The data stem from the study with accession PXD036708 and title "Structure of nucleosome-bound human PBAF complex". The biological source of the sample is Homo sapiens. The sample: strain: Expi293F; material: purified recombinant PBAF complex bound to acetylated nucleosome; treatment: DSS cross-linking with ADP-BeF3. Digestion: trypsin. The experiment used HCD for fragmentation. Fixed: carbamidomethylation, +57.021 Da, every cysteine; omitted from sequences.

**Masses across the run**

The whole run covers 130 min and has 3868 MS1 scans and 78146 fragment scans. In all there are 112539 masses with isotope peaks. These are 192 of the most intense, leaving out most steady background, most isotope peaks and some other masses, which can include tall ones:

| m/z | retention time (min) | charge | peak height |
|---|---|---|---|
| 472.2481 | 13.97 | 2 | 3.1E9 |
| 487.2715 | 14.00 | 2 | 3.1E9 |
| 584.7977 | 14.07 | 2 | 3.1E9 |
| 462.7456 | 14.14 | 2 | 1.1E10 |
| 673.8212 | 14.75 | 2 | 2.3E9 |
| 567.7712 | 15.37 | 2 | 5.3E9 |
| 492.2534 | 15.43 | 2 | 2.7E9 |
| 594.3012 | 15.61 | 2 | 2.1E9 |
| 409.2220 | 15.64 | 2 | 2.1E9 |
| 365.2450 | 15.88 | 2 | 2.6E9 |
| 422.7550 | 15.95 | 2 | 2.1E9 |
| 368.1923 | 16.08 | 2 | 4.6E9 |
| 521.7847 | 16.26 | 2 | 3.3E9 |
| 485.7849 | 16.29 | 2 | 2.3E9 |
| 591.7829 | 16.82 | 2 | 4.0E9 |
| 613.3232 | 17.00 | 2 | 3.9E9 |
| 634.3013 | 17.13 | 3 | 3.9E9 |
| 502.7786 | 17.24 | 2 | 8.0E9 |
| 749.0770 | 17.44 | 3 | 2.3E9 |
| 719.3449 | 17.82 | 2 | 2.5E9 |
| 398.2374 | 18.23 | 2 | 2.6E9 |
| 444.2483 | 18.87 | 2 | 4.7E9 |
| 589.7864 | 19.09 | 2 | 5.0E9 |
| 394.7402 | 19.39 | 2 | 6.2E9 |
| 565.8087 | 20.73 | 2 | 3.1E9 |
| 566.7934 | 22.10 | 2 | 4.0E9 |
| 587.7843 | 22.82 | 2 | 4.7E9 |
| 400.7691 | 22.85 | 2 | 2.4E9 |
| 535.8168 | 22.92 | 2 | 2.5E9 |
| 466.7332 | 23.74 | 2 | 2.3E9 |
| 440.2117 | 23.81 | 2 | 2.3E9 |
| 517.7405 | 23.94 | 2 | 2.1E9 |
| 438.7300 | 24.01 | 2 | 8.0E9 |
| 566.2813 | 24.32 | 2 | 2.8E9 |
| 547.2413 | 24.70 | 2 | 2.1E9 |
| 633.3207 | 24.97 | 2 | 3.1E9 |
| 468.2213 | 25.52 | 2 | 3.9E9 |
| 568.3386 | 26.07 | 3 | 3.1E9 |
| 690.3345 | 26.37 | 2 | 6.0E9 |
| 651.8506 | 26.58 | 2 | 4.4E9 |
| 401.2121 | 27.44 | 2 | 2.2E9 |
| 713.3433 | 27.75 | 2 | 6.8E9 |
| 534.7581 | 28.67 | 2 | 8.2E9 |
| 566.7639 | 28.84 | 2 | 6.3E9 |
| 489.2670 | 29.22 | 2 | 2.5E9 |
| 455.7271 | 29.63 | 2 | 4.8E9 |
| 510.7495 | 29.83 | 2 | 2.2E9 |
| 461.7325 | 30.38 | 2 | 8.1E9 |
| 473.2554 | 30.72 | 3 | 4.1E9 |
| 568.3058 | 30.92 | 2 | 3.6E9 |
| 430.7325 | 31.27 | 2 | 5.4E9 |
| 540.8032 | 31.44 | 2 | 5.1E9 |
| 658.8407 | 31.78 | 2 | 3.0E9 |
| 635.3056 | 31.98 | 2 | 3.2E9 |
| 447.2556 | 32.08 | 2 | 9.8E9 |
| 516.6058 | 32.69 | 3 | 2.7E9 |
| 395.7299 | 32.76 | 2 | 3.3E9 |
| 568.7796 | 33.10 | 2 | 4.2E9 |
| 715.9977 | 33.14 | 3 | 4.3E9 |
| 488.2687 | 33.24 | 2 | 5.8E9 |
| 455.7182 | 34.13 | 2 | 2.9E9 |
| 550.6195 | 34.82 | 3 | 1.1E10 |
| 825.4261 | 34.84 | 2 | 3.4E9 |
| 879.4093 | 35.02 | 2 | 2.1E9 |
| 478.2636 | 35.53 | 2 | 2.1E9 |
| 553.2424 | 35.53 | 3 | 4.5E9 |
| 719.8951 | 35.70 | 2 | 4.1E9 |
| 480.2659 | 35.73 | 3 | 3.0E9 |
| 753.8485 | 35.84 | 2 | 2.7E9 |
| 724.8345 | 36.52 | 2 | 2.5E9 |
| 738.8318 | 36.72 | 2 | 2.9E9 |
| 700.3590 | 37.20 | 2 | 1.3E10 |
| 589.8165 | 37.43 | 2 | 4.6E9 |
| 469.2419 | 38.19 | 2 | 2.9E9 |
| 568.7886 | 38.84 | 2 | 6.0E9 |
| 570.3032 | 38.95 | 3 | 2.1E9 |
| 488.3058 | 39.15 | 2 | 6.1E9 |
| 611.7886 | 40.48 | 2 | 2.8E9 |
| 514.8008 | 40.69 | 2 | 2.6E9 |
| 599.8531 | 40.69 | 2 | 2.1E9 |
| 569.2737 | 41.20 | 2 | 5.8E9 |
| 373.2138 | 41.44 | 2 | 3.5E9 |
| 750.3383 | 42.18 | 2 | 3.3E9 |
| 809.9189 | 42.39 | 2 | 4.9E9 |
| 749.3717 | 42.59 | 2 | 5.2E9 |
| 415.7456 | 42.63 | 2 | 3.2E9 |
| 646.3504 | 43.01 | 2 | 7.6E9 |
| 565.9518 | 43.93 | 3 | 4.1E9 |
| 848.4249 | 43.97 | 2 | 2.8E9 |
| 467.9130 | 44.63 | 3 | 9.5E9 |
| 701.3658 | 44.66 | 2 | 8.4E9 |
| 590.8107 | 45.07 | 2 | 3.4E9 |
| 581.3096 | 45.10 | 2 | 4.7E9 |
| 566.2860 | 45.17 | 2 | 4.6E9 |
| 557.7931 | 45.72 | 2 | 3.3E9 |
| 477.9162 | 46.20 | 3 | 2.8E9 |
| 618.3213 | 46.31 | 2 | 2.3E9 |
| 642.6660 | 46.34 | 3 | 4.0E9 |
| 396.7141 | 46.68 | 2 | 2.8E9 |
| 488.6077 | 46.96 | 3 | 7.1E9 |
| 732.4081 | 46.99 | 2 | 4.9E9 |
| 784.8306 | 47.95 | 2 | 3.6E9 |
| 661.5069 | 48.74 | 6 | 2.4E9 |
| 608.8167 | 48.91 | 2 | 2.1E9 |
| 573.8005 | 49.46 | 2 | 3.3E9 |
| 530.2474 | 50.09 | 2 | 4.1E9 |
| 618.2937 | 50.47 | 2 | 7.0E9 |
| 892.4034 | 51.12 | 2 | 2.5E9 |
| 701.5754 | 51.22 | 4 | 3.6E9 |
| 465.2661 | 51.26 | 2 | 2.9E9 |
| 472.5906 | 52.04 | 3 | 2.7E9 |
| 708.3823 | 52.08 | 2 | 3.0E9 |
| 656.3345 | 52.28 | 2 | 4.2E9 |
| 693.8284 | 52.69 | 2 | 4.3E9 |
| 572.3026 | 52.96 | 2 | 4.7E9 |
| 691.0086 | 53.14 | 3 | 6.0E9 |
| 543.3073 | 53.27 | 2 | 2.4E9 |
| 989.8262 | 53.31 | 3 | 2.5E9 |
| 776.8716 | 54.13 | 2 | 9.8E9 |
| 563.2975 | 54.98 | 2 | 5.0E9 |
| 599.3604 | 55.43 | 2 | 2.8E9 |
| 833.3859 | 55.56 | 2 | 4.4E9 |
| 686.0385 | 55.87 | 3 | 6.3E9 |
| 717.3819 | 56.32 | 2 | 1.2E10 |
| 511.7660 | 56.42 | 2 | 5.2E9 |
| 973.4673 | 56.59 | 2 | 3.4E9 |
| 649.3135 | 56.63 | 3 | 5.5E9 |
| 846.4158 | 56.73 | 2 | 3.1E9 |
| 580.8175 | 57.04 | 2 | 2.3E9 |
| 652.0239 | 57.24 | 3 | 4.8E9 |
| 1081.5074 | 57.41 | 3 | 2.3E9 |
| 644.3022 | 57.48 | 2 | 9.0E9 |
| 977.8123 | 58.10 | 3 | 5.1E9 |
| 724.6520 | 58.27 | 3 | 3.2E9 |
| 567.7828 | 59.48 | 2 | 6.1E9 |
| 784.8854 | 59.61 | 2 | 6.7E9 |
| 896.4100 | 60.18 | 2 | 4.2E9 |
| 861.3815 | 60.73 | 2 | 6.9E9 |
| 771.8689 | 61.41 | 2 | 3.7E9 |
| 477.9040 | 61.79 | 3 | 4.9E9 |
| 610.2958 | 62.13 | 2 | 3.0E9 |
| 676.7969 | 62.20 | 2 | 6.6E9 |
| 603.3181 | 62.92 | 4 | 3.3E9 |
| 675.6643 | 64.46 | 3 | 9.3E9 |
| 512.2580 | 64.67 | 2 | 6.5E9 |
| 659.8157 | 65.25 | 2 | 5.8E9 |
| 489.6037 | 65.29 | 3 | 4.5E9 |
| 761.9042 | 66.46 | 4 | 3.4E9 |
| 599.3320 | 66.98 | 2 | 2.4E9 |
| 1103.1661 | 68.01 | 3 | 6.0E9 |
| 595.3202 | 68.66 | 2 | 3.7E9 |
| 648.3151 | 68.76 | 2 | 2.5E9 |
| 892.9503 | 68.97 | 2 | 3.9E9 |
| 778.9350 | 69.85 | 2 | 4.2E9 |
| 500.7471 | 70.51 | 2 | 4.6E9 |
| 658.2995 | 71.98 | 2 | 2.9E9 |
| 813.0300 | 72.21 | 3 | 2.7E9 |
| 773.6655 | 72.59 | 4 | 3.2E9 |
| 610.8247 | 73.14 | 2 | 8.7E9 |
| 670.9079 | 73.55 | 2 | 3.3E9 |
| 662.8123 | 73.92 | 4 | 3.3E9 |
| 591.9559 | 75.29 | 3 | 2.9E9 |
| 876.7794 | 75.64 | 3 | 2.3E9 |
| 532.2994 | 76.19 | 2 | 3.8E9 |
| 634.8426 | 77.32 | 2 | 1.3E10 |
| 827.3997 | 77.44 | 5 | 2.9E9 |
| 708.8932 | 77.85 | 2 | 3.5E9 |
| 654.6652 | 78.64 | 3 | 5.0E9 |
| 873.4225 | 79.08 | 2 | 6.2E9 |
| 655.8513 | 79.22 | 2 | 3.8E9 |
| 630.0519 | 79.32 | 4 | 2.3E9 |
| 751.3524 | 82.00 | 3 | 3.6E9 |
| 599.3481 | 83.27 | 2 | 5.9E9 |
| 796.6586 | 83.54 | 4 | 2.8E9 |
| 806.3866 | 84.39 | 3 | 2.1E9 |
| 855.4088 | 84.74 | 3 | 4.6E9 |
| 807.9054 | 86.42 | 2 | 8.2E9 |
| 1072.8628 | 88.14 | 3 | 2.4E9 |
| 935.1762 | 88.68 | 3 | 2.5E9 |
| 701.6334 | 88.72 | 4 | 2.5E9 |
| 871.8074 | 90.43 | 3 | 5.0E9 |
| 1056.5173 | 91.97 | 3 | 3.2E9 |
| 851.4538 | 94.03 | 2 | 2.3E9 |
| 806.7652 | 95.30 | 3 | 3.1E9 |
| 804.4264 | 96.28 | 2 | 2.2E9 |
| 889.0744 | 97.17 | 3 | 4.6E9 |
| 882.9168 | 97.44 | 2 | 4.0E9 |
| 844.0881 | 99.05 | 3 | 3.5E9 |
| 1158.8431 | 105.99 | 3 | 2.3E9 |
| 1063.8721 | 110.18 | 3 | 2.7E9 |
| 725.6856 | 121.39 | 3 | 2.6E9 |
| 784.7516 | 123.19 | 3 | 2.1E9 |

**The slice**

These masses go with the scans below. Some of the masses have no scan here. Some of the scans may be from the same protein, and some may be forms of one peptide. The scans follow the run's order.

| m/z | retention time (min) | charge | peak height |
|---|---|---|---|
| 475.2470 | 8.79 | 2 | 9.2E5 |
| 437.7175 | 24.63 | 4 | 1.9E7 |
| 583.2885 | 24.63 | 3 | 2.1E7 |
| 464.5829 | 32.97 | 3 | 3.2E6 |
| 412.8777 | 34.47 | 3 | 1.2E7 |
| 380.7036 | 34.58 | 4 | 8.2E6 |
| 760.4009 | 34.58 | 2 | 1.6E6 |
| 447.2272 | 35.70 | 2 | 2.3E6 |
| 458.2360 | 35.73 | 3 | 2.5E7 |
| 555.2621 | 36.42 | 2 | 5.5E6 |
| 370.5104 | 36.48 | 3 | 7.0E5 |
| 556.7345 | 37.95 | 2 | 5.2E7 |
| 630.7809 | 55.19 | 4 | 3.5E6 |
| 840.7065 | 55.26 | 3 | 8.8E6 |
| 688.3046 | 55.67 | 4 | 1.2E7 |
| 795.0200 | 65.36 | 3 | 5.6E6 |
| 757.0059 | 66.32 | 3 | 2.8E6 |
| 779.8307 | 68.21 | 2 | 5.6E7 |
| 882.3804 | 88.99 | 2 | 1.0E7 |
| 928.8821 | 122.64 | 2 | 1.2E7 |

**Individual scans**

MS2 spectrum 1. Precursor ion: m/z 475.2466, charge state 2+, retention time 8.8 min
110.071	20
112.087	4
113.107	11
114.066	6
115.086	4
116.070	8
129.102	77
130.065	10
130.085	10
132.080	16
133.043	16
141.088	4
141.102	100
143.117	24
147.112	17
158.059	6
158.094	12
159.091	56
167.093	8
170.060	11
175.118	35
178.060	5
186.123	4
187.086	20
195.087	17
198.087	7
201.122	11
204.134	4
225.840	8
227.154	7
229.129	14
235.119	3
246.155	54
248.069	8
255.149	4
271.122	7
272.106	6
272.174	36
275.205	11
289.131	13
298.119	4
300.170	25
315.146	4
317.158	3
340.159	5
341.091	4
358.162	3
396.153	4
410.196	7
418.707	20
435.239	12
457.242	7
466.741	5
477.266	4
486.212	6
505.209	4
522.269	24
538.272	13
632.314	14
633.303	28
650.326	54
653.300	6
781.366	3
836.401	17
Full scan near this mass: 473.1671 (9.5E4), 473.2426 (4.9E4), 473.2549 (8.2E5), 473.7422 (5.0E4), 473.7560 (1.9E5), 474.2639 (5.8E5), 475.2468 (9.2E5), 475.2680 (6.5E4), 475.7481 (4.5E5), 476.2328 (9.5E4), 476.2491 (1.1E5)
Top hit: LWQSCKK
Estimated probability: 99%
From: AT-rich interactive domain-containing protein 2 (ARID2, Q68CP9)
Fragment ions: 129.10 = y1-H2O | 130.09 = y1-NH3 | 133.04 = imm C(cam) | 147.11 = y1 | 159.09 = imm W | 272.17 = a2 | 275.21 = y2 | 300.17 = b2 | 317.16 = y5-NH3²⁺ | 410.20 = y6-NH3²⁺ | 418.71 = y6²⁺ | 435.24 = y3 | 466.74 = p-NH3²⁺ | 522.27 = y4 | 632.31 = y5-H2O | 633.30 = y5-NH3 | 650.33 = y5 | 836.40 = y6

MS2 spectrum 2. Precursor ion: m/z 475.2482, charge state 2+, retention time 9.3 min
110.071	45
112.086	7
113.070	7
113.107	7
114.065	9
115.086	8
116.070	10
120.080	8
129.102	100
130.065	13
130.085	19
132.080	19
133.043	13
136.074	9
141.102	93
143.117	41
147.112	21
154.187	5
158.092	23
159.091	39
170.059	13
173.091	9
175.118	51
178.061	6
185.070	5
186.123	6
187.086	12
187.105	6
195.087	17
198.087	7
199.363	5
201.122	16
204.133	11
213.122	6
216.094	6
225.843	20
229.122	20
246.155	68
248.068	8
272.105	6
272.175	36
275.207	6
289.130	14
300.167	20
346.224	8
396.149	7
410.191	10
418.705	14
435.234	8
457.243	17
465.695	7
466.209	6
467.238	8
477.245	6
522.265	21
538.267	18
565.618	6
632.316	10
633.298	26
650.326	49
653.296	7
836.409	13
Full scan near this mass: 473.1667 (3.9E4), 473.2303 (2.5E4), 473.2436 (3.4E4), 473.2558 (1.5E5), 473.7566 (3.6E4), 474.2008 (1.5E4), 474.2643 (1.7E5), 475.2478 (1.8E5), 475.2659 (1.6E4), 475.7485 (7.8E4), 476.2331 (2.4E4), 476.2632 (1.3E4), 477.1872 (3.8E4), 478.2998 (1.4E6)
Same precursor as scan 1. Recurring here: that scan's b2, y1, y2, y3, y4, y5, y6 and y6²⁺.
Top hit: LWQSCKK
Estimated probability: 99%
From: AT-rich interactive domain-containing protein 2 (ARID2, Q68CP9)
Fragment ions: 129.10 = y1-H2O | 130.09 = y1-NH3 | 133.04 = imm C(cam) | 147.11 = y1 | 159.09 = imm W | 272.18 = a2 | 275.21 = y2 | 300.17 = b2 | 410.19 = y6-NH3²⁺ | 418.71 = y6²⁺ | 435.23 = y3 | 522.27 = y4 | 632.32 = y5-H2O | 633.30 = y5-NH3 | 650.33 = y5 | 836.41 = y6

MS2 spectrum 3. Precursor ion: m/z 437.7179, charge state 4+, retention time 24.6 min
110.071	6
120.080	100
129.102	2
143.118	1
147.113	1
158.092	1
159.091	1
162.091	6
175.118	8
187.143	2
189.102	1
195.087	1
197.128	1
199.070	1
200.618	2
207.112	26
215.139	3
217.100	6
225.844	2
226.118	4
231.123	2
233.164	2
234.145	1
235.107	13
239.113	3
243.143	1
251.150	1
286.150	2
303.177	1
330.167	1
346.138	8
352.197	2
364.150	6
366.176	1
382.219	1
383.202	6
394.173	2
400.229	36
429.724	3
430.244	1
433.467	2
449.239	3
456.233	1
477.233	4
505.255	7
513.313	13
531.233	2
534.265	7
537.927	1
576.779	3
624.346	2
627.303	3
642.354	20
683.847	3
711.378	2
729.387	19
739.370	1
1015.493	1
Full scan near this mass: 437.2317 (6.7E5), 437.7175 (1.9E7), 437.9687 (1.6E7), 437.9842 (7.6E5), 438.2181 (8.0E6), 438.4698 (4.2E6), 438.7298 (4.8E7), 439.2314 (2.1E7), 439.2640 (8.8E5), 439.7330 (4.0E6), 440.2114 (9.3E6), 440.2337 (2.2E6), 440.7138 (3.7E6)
Top hit: FSFITHLQDKHCSK
Estimated probability: 99%
From: AT-rich interactive domain-containing protein 2 (ARID2, Q68CP9)
Fragment ions: 110.07 = imm H | 120.08 = imm F | 129.10 = y1-H2O | 147.11 = y1 | 187.14 = int(IT-CO) | 197.13 = int(IT-H2O) | 207.11 = a2 | 215.14 = int(IT) | 234.15 = y2 | 235.11 = b2 | 239.11 = int(TH) | 251.15 = int(HL) | 330.17 = y5²⁺ | 352.20 = int(ITH) | 394.17 = y3 | 449.24 = int(SFIT) | 456.23 = y11³⁺ | 505.26 = y12³⁺ | 531.23 = y4 | 534.27 = y13³⁺ | 576.78 = y9²⁺ | 627.30 = y10²⁺ | 683.85 = y11²⁺ | 1015.49 = y8

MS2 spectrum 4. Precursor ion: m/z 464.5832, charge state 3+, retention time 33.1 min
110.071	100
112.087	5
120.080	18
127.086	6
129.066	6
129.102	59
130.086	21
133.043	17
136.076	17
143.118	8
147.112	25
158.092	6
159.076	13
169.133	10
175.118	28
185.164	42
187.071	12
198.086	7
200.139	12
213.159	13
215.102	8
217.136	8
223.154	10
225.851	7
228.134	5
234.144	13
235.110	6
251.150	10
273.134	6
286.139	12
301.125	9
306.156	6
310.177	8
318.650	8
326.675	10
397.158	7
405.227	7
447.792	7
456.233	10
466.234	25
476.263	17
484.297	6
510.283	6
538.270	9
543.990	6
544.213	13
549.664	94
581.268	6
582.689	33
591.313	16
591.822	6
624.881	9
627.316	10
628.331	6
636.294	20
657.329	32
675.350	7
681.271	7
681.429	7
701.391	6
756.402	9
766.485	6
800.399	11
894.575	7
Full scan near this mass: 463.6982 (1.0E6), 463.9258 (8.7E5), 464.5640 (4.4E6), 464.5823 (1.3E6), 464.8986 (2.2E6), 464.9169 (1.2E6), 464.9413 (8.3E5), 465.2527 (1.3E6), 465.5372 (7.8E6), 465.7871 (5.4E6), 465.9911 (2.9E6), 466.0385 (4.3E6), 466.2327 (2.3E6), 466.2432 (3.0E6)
Top hit: RFSFITHLQDK
Estimated probability: 35%
From: AT-rich interactive domain-containing protein 2 (ARID2, Q68CP9), if the peptide is right
Fragment ions: 110.07 = imm H | 112.09 = imm R-NH3 | 120.08 = imm F | 129.10 = y1-H2O | 130.09 = y1-NH3 | 147.11 = y1 | 510.28 = a4 | 538.27 = b4

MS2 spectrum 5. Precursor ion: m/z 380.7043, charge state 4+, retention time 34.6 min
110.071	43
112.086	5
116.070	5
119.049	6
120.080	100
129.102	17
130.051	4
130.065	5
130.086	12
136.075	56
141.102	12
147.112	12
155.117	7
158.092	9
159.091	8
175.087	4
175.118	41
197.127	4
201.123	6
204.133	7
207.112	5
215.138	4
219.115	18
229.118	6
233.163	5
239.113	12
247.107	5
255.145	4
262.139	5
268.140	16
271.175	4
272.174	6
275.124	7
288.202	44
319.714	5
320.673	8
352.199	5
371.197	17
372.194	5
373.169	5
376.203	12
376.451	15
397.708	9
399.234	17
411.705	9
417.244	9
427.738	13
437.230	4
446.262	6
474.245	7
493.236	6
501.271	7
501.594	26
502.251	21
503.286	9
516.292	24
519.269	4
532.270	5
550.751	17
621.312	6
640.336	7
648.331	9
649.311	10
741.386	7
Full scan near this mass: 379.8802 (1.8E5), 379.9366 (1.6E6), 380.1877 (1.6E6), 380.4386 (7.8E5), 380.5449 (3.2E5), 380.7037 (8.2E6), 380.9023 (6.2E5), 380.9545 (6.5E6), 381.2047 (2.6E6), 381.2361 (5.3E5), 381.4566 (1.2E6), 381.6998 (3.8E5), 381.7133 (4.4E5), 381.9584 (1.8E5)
Top hit: QRFSFITHLQDK
Estimated probability: 99%
From: AT-rich interactive domain-containing protein 2 (ARID2, Q68CP9)
Fragment ions: 110.07 = imm H | 112.09 = imm R-NH3 | 120.08 = imm F | 129.10 = y1-H2O | 130.09 = y1-NH3 | 147.11 = y1 | 197.13 = int(IT-H2O) | 215.14 = int(IT) | 239.11 = int(TH) | 262.14 = y2 | 268.14 = b2-NH3 | 320.67 = y5²⁺ | 352.20 = int(ITH) | 371.20 = y6²⁺ | 373.17 = y3-NH3 | 376.20 = p-H2O⁴⁺ | 376.45 = p-NH3⁴⁺ | 427.74 = y7²⁺ | 501.27 = y8²⁺ | 503.29 = y4 | 519.27 = b4 | 640.34 = y5 | 649.31 = b5-NH3 | 741.39 = y6

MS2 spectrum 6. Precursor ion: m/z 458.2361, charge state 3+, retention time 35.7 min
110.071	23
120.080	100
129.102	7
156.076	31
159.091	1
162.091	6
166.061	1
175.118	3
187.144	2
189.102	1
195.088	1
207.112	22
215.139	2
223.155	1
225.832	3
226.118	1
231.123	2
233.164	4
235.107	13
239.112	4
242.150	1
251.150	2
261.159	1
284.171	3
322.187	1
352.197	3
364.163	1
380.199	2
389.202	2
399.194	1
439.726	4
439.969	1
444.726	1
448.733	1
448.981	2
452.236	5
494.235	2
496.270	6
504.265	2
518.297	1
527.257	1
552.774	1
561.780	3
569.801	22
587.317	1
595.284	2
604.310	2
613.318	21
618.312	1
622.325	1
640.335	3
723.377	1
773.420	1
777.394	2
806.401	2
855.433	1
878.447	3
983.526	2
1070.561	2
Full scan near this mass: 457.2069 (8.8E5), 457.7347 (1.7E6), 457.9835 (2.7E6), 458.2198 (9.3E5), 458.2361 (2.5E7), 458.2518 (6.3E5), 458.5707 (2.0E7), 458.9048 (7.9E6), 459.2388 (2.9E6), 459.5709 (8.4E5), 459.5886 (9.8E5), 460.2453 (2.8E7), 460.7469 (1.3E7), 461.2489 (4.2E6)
Relative to scan 3, this peptide measures about 375.16 Da lighter. Shared peaks include scan 3's b2. Shifted by that mass, divided by the ion's charge: scan 3's y4 to 156.08 (y1 here), y8 to 640.34 (y5 here), y9²⁺ to 389.20 (y6²⁺ here), y10²⁺ to 439.73 (y7²⁺ here), y11²⁺ to 496.27 (y8²⁺ here).
Top hit: FSFITHLQDKH
Estimated probability: 99%
From: AT-rich interactive domain-containing protein 2 (ARID2, Q68CP9)
Fragment ions: 110.07 = imm H | 120.08 = imm F | 156.08 = y1 | 187.14 = int(IT-CO) | 207.11 = a2 | 215.14 = int(IT) | 223.16 = int(HL-CO) | 233.16 = int(FI-CO) | 235.11 = b2 | 239.11 = int(TH) | 242.15 = int(LQ) | 251.15 = int(HL) | 261.16 = int(FI) | 284.17 = y2 | 352.20 = int(ITH) | 364.16 = b3-H2O | 380.20 = y6-H2O²⁺ | 389.20 = y6²⁺ | 399.19 = y3 | 439.73 = y7²⁺ | 452.24 = p-H2O³⁺ | 494.24 = int(HLQD) | 496.27 = y8²⁺ | 527.26 = y4 | 569.80 = y9²⁺ | 604.31 = y10-H2O²⁺ | 613.32 = y10²⁺ | 622.33 = y5-H2O | 640.34 = y5 | 777.39 = y6 | 878.45 = y7

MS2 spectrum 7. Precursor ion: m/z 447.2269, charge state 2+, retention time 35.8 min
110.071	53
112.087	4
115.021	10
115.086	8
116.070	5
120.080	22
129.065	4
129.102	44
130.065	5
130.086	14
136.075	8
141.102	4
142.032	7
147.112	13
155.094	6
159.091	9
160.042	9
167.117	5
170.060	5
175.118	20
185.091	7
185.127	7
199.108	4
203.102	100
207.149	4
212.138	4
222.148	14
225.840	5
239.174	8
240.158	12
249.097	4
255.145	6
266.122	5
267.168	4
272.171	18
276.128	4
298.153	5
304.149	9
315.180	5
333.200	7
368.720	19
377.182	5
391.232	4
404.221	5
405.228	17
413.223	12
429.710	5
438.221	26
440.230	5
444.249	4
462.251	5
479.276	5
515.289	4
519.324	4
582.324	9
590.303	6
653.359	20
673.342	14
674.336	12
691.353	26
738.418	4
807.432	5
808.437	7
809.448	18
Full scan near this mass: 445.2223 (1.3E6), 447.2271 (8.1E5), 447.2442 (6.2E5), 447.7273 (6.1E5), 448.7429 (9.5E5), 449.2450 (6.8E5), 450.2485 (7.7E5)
Top hit: KWFQTPS
Estimated probability: 90%
From: AT-rich interactive domain-containing protein 2 (ARID2, Q68CP9)
Fragment ions: 120.08 = imm F | 159.09 = imm W | 185.09 = y2-H2O | 203.10 = y2 | 298.15 = b2-NH3 | 304.15 = y3 | 315.18 = b2 | 377.18 = int(FQT) | 438.22 = p-H2O²⁺ | 462.25 = b3 | 590.30 = b4 | 673.34 = b5-H2O | 691.35 = b5

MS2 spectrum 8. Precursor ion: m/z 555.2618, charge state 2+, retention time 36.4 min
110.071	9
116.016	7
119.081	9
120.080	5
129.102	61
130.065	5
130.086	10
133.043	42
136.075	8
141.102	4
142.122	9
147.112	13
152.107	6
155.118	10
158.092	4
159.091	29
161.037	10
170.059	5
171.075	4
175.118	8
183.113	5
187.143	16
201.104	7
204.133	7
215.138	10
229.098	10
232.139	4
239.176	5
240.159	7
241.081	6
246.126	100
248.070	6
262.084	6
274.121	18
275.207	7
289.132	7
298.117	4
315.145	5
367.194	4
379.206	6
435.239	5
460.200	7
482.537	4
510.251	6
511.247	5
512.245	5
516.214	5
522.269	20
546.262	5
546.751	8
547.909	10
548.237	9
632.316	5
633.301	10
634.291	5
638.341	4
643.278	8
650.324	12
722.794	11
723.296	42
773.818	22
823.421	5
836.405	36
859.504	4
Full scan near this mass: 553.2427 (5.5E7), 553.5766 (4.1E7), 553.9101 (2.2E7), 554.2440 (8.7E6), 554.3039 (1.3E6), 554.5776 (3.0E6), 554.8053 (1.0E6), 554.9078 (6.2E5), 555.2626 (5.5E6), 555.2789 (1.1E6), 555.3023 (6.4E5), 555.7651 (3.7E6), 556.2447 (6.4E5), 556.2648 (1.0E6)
Against scan 2, the neutral mass is about 160.03 Da heavier. Recurring here: scan 2's y1, y2, y3, y4, y5 and y6. Shifted by that mass: that scan's b2 to 460.20 (b3 here).
Top hit: CLWQSCKK
Estimated probability: 99%
From: AT-rich interactive domain-containing protein 2 (ARID2, Q68CP9)
Fragment ions: 129.10 = y1-H2O | 130.09 = y1-NH3 | 133.04 = a1 | 147.11 = y1 | 159.09 = imm W | 246.13 = a2 | 248.07 = int(SC) | 274.12 = b2 | 275.21 = y2 | 289.13 = int(CK) | 315.15 = int(WQ) | 435.24 = y3 | 460.20 = b3 | 522.27 = y4 | 546.26 = p-H2O²⁺ | 546.75 = p-NH3²⁺ | 632.32 = y5-H2O | 633.30 = y5-NH3 | 650.32 = y5 | 836.41 = y6

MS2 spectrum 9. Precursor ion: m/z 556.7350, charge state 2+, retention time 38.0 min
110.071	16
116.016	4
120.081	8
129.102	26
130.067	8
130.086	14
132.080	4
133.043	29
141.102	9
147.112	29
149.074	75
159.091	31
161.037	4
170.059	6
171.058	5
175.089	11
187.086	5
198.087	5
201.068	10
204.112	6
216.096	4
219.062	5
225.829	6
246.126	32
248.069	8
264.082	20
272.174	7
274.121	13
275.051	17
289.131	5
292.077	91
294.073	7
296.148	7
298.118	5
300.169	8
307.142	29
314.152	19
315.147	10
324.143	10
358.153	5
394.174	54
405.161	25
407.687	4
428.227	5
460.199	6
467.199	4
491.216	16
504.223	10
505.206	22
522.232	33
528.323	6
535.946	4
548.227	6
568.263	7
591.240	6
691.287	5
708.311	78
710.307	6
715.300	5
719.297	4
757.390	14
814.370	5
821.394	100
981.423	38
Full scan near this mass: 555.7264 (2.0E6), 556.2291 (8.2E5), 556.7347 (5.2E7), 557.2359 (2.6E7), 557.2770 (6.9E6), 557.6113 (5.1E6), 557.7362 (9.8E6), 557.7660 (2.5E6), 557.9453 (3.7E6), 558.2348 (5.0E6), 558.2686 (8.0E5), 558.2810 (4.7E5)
Top hit: MCLWQSCK
Estimated probability: 99%
From: AT-rich interactive domain-containing protein 2 (ARID2, Q68CP9)
Fragment ions: 129.10 = y1-H2O | 130.09 = y1-NH3 | 133.04 = imm C(cam) | 147.11 = y1 | 159.09 = imm W | 198.09 = int(QS-H2O) | 216.10 = int(QS) | 246.13 = int(CL-CO) | 248.07 = int(SC) | 264.08 = a2 | 272.17 = int(LW-CO) | 274.12 = int(CL) | 289.13 = y2-H2O | 292.08 = b2 | 300.17 = int(LW) | 307.14 = y2 | 315.15 = int(WQ) | 394.17 = y3 | 405.16 = b3 | 428.23 = int(LWQ) | 460.20 = int(CLW) | 491.22 = y7²⁺ | 504.22 = y4-H2O | 505.21 = y4-NH3 | 522.23 = y4 | 548.23 = p-NH3²⁺ | 591.24 = b4 | 691.29 = y5-NH3 | 708.31 = y5 | 719.30 = b5 | 821.39 = y6 | 981.42 = y7

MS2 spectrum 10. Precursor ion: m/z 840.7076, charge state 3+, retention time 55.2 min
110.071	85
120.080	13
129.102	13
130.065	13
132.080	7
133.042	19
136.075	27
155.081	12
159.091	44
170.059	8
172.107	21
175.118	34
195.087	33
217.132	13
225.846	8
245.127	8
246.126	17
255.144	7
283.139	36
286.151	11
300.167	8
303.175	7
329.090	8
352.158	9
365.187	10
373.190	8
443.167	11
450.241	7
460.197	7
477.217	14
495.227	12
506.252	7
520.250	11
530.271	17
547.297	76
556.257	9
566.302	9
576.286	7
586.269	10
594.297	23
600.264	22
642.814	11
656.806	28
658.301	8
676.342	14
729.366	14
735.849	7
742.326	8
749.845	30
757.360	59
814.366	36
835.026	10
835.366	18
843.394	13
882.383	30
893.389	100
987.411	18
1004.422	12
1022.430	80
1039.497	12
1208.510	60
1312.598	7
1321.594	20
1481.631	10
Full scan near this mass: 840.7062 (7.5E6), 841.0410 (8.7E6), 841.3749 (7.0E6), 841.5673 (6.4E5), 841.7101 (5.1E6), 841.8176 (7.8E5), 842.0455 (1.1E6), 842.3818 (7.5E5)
Top hit: HGGKDVYPGQCLWEGCEPFQR
Estimated probability: 99%
From: AT-rich interactive domain-containing protein 2 (ARID2, Q68CP9)
Fragment ions: 110.07 = imm H | 120.08 = imm F | 133.04 = imm C(cam) | 136.08 = imm Y | 155.08 = int(PG) | 159.09 = imm W | 175.12 = y1 | 195.09 = b2 | 217.13 = int(PF-CO) | 245.13 = int(PF) | 283.14 = int(PGQ) | 286.15 = y2-NH3 | 300.17 = int(LW) | 303.18 = y2 | 443.17 = int(PGQC) | 450.24 = y3 | 460.20 = int(CLW) | 477.22 = b5-H2O | 495.23 = b5 | 520.25 = b10²⁺ | 530.27 = y4-NH3 | 547.30 = y4 | 556.26 = int(PGQCL) | 566.30 = a6 | 576.29 = b6-H2O | 594.30 = b6 | 600.26 = b11²⁺ | 656.81 = b12²⁺ | 676.34 = y5 | 729.37 = a7 | 749.85 = b13²⁺ | 757.36 = b7 | 814.37 = b14²⁺ | 835.03 = p-NH3³⁺ | 835.37 = p-NH3³⁺ iso1 | 882.38 = y14²⁺ | 893.39 = y7 | 987.41 = b17²⁺ | 1004.42 = y8-H2O | 1022.43 = y8 | 1039.50 = b10 | 1208.51 = y9 | 1312.60 = b12 | 1321.59 = y10 | 1481.63 = y11

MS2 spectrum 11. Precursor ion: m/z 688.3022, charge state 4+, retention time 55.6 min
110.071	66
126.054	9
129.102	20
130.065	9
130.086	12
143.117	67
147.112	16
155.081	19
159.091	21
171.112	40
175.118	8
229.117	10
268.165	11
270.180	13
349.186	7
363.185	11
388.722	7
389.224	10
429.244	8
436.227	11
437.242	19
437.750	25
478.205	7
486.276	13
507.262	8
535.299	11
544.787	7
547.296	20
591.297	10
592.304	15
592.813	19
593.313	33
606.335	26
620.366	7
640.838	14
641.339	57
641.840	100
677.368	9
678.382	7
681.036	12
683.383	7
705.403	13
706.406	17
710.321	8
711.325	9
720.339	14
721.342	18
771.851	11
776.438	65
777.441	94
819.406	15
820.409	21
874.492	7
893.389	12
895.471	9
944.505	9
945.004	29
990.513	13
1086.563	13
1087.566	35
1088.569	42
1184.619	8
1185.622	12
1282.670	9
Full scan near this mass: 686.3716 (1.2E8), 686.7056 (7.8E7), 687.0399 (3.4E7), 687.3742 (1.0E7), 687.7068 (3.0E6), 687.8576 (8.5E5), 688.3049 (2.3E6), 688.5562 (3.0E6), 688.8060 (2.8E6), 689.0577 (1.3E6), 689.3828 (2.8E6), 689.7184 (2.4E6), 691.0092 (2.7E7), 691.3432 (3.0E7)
Top hit: TEHGGKDVYPGQCLWEGCEPFQR
Estimated probability: 40%
From: AT-rich interactive domain-containing protein 2 (ARID2, Q68CP9), if the peptide is right
Fragment ions: 110.07 = imm H | 159.09 = imm W | 175.12 = y1 | 547.30 = y4 | 771.85 = b14²⁺ | 893.39 = y7

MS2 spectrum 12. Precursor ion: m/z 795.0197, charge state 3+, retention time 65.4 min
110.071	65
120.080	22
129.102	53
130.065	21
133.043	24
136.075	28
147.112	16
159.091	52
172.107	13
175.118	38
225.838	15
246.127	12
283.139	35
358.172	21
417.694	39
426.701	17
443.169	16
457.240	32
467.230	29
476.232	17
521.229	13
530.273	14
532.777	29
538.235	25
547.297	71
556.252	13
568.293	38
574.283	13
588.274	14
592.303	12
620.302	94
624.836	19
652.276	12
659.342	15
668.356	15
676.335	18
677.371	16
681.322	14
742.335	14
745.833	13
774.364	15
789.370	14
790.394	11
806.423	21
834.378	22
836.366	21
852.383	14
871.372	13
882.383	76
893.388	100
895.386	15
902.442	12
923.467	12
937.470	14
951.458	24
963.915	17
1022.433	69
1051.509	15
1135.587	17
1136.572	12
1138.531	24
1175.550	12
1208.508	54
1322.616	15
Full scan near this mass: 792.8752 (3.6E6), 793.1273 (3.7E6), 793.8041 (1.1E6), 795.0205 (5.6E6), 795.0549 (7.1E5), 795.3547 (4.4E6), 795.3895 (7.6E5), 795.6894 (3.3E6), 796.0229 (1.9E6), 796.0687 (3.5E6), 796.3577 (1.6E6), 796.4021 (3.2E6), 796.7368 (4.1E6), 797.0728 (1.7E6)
Against scan 10, this peptide measures about 137.06 Da lighter. The peaks in common include that scan's y1, y4, y5, y7, y8, y9 and y14²⁺. Shifted by that mass: that scan's b5 to 358.17 (b4 here), b6 to 457.24 (b5 here), b7 to 620.30 (b6 here), b10 to 902.44 (b9 here), b12 to 1175.55 (b11 here).
Top hit: GGKDVYPGQCLWEGCEPFQR
Estimated probability: 99%
From: AT-rich interactive domain-containing protein 2 (ARID2, Q68CP9)
Fragment ions: 120.08 = imm F | 133.04 = imm C(cam) | 136.08 = imm Y | 159.09 = imm W | 175.12 = y1 | 283.14 = int(PGQ) | 358.17 = b4 | 443.17 = int(PGQC) | 457.24 = b5 | 530.27 = y4-NH3 | 547.30 = y4 | 556.25 = int(PGQCL) | 588.27 = b11²⁺ | 592.30 = a6 | 620.30 = b6 | 676.34 = y5 | 681.32 = b12²⁺ | 742.34 = int(PGQCLW) | 745.83 = b13²⁺ | 774.36 = b8 | 836.37 = y6 | 882.38 = y14²⁺ | 893.39 = y7 | 902.44 = b9 | 963.92 = y15²⁺ | 1022.43 = y8 | 1175.55 = b11 | 1208.51 = y9

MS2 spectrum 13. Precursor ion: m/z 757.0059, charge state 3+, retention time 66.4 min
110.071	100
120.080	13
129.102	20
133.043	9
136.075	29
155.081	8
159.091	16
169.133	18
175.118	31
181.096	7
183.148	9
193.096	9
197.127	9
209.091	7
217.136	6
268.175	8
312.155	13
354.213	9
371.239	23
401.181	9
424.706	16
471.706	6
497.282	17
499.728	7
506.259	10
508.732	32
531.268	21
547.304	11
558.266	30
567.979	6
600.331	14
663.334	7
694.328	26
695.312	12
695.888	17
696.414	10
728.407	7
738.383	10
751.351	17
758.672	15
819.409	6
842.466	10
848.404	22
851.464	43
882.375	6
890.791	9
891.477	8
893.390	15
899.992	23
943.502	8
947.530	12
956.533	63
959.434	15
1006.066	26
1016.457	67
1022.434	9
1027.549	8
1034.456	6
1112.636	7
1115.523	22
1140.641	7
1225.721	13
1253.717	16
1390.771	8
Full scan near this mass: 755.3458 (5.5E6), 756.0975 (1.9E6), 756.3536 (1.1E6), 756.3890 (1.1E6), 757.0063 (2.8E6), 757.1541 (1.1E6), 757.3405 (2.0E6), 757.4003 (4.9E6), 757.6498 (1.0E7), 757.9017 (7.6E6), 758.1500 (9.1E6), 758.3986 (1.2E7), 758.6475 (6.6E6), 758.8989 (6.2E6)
Relative to scan 12, this peptide measures about 114.04 Da lighter. Recurring here: scan 12's y1, y7, y8 and y14²⁺. Shifted by that mass: scan 12's b6 to 506.26 (b4 here).
Top hit: KDVYPGQCLWEGCEPFQR
Estimated probability: 90%
From: AT-rich interactive domain-containing protein 2 (ARID2, Q68CP9)
Fragment ions: 120.08 = imm F | 133.04 = imm C(cam) | 136.08 = imm Y | 159.09 = imm W | 175.12 = y1 | 506.26 = b4 | 882.38 = y14²⁺ | 893.39 = y7 | 1022.43 = y8

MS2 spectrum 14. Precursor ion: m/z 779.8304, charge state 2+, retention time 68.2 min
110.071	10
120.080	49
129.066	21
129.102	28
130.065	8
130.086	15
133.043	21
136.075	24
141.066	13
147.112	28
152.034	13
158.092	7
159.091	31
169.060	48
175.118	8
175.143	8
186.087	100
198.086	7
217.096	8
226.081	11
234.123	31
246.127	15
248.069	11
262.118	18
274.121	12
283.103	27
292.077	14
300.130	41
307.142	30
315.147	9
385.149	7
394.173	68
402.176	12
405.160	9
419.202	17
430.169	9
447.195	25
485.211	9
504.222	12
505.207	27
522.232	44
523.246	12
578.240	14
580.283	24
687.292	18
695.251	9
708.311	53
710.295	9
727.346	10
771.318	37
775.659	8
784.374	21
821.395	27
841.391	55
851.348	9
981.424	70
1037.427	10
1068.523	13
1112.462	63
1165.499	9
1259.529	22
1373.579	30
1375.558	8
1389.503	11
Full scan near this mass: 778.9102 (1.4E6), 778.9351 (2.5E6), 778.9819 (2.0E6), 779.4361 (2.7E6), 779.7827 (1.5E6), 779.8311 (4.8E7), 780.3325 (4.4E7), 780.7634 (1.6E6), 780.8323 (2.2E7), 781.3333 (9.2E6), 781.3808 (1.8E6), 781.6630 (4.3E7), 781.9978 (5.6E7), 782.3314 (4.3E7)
Against scan 9, this peptide measures about 446.19 Da heavier. Shared peaks include scan 9's y1, y2, y3, y4, y5, y6 and y7. Moved by the same mass: scan 9's b3 to 851.35 (b7 here), b4 to 1037.43 (b8 here), b5 to 1165.50 (b9 here).
Top hit: GQNFMCLWQSCK
Estimated probability: 99%
From: AT-rich interactive domain-containing protein 2 (ARID2, Q68CP9)
Fragment ions: 120.08 = imm F | 129.10 = y1-H2O | 130.09 = y1-NH3 | 133.04 = imm C(cam) | 147.11 = y1 | 158.09 = a2 | 159.09 = imm W | 169.06 = b2-NH3 | 186.09 = b2 | 234.12 = int(NF-CO) | 246.13 = int(CL-CO) | 248.07 = int(SC) | 262.12 = int(NF) | 274.12 = int(CL) | 283.10 = b3-NH3 | 292.08 = int(MC) | 300.13 = b3 | 307.14 = y2 | 315.15 = int(WQ) | 394.17 = y3 | 402.18 = int(WQS) | 405.16 = int(MCL) | 419.20 = a4 | 430.17 = b4-NH3 | 447.20 = b4 | 504.22 = y4-H2O | 505.21 = y4-NH3 | 522.23 = y4 | 578.24 = b5 | 687.29 = y10²⁺ | 708.31 = y5 | 771.32 = p-NH3²⁺ | 821.40 = y6 | 851.35 = b7 | 981.42 = y7 | 1037.43 = b8 | 1112.46 = y8 | 1165.50 = b9 | 1259.53 = y9 | 1373.58 = y10

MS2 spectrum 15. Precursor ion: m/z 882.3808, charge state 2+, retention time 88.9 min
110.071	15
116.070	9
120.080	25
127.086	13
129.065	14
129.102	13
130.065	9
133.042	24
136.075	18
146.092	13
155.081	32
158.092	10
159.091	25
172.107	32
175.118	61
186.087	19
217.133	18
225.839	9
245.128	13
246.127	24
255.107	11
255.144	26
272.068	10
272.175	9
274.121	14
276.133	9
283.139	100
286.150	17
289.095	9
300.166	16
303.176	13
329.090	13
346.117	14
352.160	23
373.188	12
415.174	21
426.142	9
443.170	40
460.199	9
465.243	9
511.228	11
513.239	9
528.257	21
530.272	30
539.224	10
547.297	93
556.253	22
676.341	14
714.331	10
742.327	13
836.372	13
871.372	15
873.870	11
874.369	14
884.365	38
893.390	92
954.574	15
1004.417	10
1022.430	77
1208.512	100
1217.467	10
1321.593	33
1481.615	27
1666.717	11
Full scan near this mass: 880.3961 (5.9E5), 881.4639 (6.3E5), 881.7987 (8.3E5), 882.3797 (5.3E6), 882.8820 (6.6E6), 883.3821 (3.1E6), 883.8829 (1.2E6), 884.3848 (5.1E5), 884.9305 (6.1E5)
Relative to scan 13, the neutral mass is about 505.25 Da lighter. Shared peaks include that scan's y1, y7 and y8.
Top hit: PGQCLWEGCEPFQR
Estimated probability: 99%
From: AT-rich interactive domain-containing protein 2 (ARID2, Q68CP9)
Fragment ions: 120.08 = imm F | 127.09 = a2 | 133.04 = imm C(cam) | 155.08 = b2 | 158.09 = y1-NH3 | 159.09 = imm W | 175.12 = y1 | 186.09 = int(GQ) | 217.13 = int(PF-CO) | 245.13 = int(PF) | 246.13 = int(CL-CO) | 255.14 = a3 | 274.12 = int(CL) | 276.13 = int(FQ) | 283.14 = b3 | 286.15 = y2-NH3 | 289.10 = int(QC) | 303.18 = y2 | 346.12 = int(GQC) | 373.19 = int(PFQ) | 415.17 = a4 | 426.14 = b4-NH3 | 443.17 = b4 | 460.20 = int(CLW) | 528.26 = a5 | 530.27 = y4-NH3 | 539.22 = b5-NH3 | 547.30 = y4 | 556.25 = b5 | 676.34 = y5 | 714.33 = a6 | 742.33 = b6 | 836.37 = y6 | 871.37 = b7 | 873.87 = p-NH3²⁺ | 874.37 = p-NH3²⁺ iso1 | 893.39 = y7 | 1004.42 = y8-H2O | 1022.43 = y8 | 1208.51 = y9 | 1217.47 = b10 | 1321.59 = y10 | 1481.62 = y11 | 1666.72 = y13

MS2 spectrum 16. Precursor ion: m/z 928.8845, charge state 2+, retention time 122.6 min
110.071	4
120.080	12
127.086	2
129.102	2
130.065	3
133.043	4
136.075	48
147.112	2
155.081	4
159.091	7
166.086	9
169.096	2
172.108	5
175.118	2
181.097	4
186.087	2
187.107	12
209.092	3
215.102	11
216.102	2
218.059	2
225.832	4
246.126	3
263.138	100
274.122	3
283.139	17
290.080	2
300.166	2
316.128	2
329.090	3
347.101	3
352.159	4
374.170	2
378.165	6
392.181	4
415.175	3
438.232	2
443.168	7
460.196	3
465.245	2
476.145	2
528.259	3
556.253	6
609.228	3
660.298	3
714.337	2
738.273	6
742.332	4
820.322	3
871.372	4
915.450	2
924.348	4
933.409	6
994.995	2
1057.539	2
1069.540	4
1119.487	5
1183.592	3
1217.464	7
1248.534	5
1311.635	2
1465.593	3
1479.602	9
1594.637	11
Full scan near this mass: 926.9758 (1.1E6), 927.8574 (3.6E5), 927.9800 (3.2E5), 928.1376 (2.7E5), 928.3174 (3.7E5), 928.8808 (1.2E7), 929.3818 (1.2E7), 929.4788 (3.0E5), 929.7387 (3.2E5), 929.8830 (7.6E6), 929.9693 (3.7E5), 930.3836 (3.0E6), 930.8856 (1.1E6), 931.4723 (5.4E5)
Top hit: DVYPGQCLWEGCEPF
Estimated probability: 99%
From: AT-rich interactive domain-containing protein 2 (ARID2, Q68CP9)
Fragment ions: 120.08 = imm F | 127.09 = int(PG-CO) | 133.04 = imm C(cam) | 136.08 = imm Y | 155.08 = int(PG) | 159.09 = imm W | 166.09 = y1 | 186.09 = int(GQ) | 187.11 = a2 | 215.10 = b2 | 218.06 = int(GC) | 246.13 = int(CL-CO) | 263.14 = y2 | 274.12 = int(CL) | 283.14 = int(PGQ) | 290.08 = int(CE) | 316.13 = int(WE) | 329.09 = int(EGC-H2O) | 347.10 = int(EGC) | 374.17 = y3-H2O | 378.17 = b3 | 392.18 = y3 | 443.17 = int(PGQC) | 476.15 = int(EGCE) | 556.25 = int(PGQCL) | 609.23 = y5 | 660.30 = b6 | 738.27 = y6 | 742.33 = int(PGQCLW) | 820.32 = b7 | 924.35 = y7 | 933.41 = b8 | 1119.49 = b9 | 1248.53 = b10 | 1465.59 = b12 | 1479.60 = y12 | 1594.64 = b13

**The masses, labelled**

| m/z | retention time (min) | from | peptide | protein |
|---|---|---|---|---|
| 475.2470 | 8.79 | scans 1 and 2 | LWQSCKK | ARID2 |
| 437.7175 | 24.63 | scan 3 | FSFITHLQDKHCSK | ARID2 |
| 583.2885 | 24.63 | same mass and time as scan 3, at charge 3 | FSFITHLQDKHCSK | ARID2 |
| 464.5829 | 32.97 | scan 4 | RFSFITHLQDK (only a guess) | ARID2, if the peptide is right |
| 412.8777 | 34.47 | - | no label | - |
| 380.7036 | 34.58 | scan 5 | QRFSFITHLQDK | ARID2 |
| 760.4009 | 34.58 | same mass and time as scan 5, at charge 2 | QRFSFITHLQDK | ARID2 |
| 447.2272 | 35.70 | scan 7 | KWFQTPS | ARID2 |
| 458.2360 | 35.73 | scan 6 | FSFITHLQDKH | ARID2 |
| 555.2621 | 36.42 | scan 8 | CLWQSCKK | ARID2 |
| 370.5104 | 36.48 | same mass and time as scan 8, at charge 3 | CLWQSCKK | ARID2 |
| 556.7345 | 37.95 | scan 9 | MCLWQSCK | ARID2 |
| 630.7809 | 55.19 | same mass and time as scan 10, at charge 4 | HGGKDVYPGQCLWEGCEPFQR | ARID2 |
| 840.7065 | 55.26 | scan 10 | HGGKDVYPGQCLWEGCEPFQR | ARID2 |
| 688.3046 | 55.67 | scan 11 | TEHGGKDVYPGQCLWEGCEPFQR (only a guess) | ARID2, if the peptide is right |
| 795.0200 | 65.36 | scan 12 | GGKDVYPGQCLWEGCEPFQR | ARID2 |
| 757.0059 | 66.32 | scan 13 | KDVYPGQCLWEGCEPFQR | ARID2 |
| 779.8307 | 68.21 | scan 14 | GQNFMCLWQSCK | ARID2 |
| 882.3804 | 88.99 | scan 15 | PGQCLWEGCEPFQR | ARID2 |
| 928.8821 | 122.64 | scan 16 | DVYPGQCLWEGCEPF | ARID2 |

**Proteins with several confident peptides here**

- Scans 1, 2, 3, 5, 6, 7, 8, 9, 10, 12, 13, 14, 15 and 16: 13 peptides of AT-rich interactive domain-containing protein 2 (ARID2, Q68CP9). These scans cover residues 1629-1647 and 1657-1693 of its 1835 residues. Scans 4 and 11 may belong here too.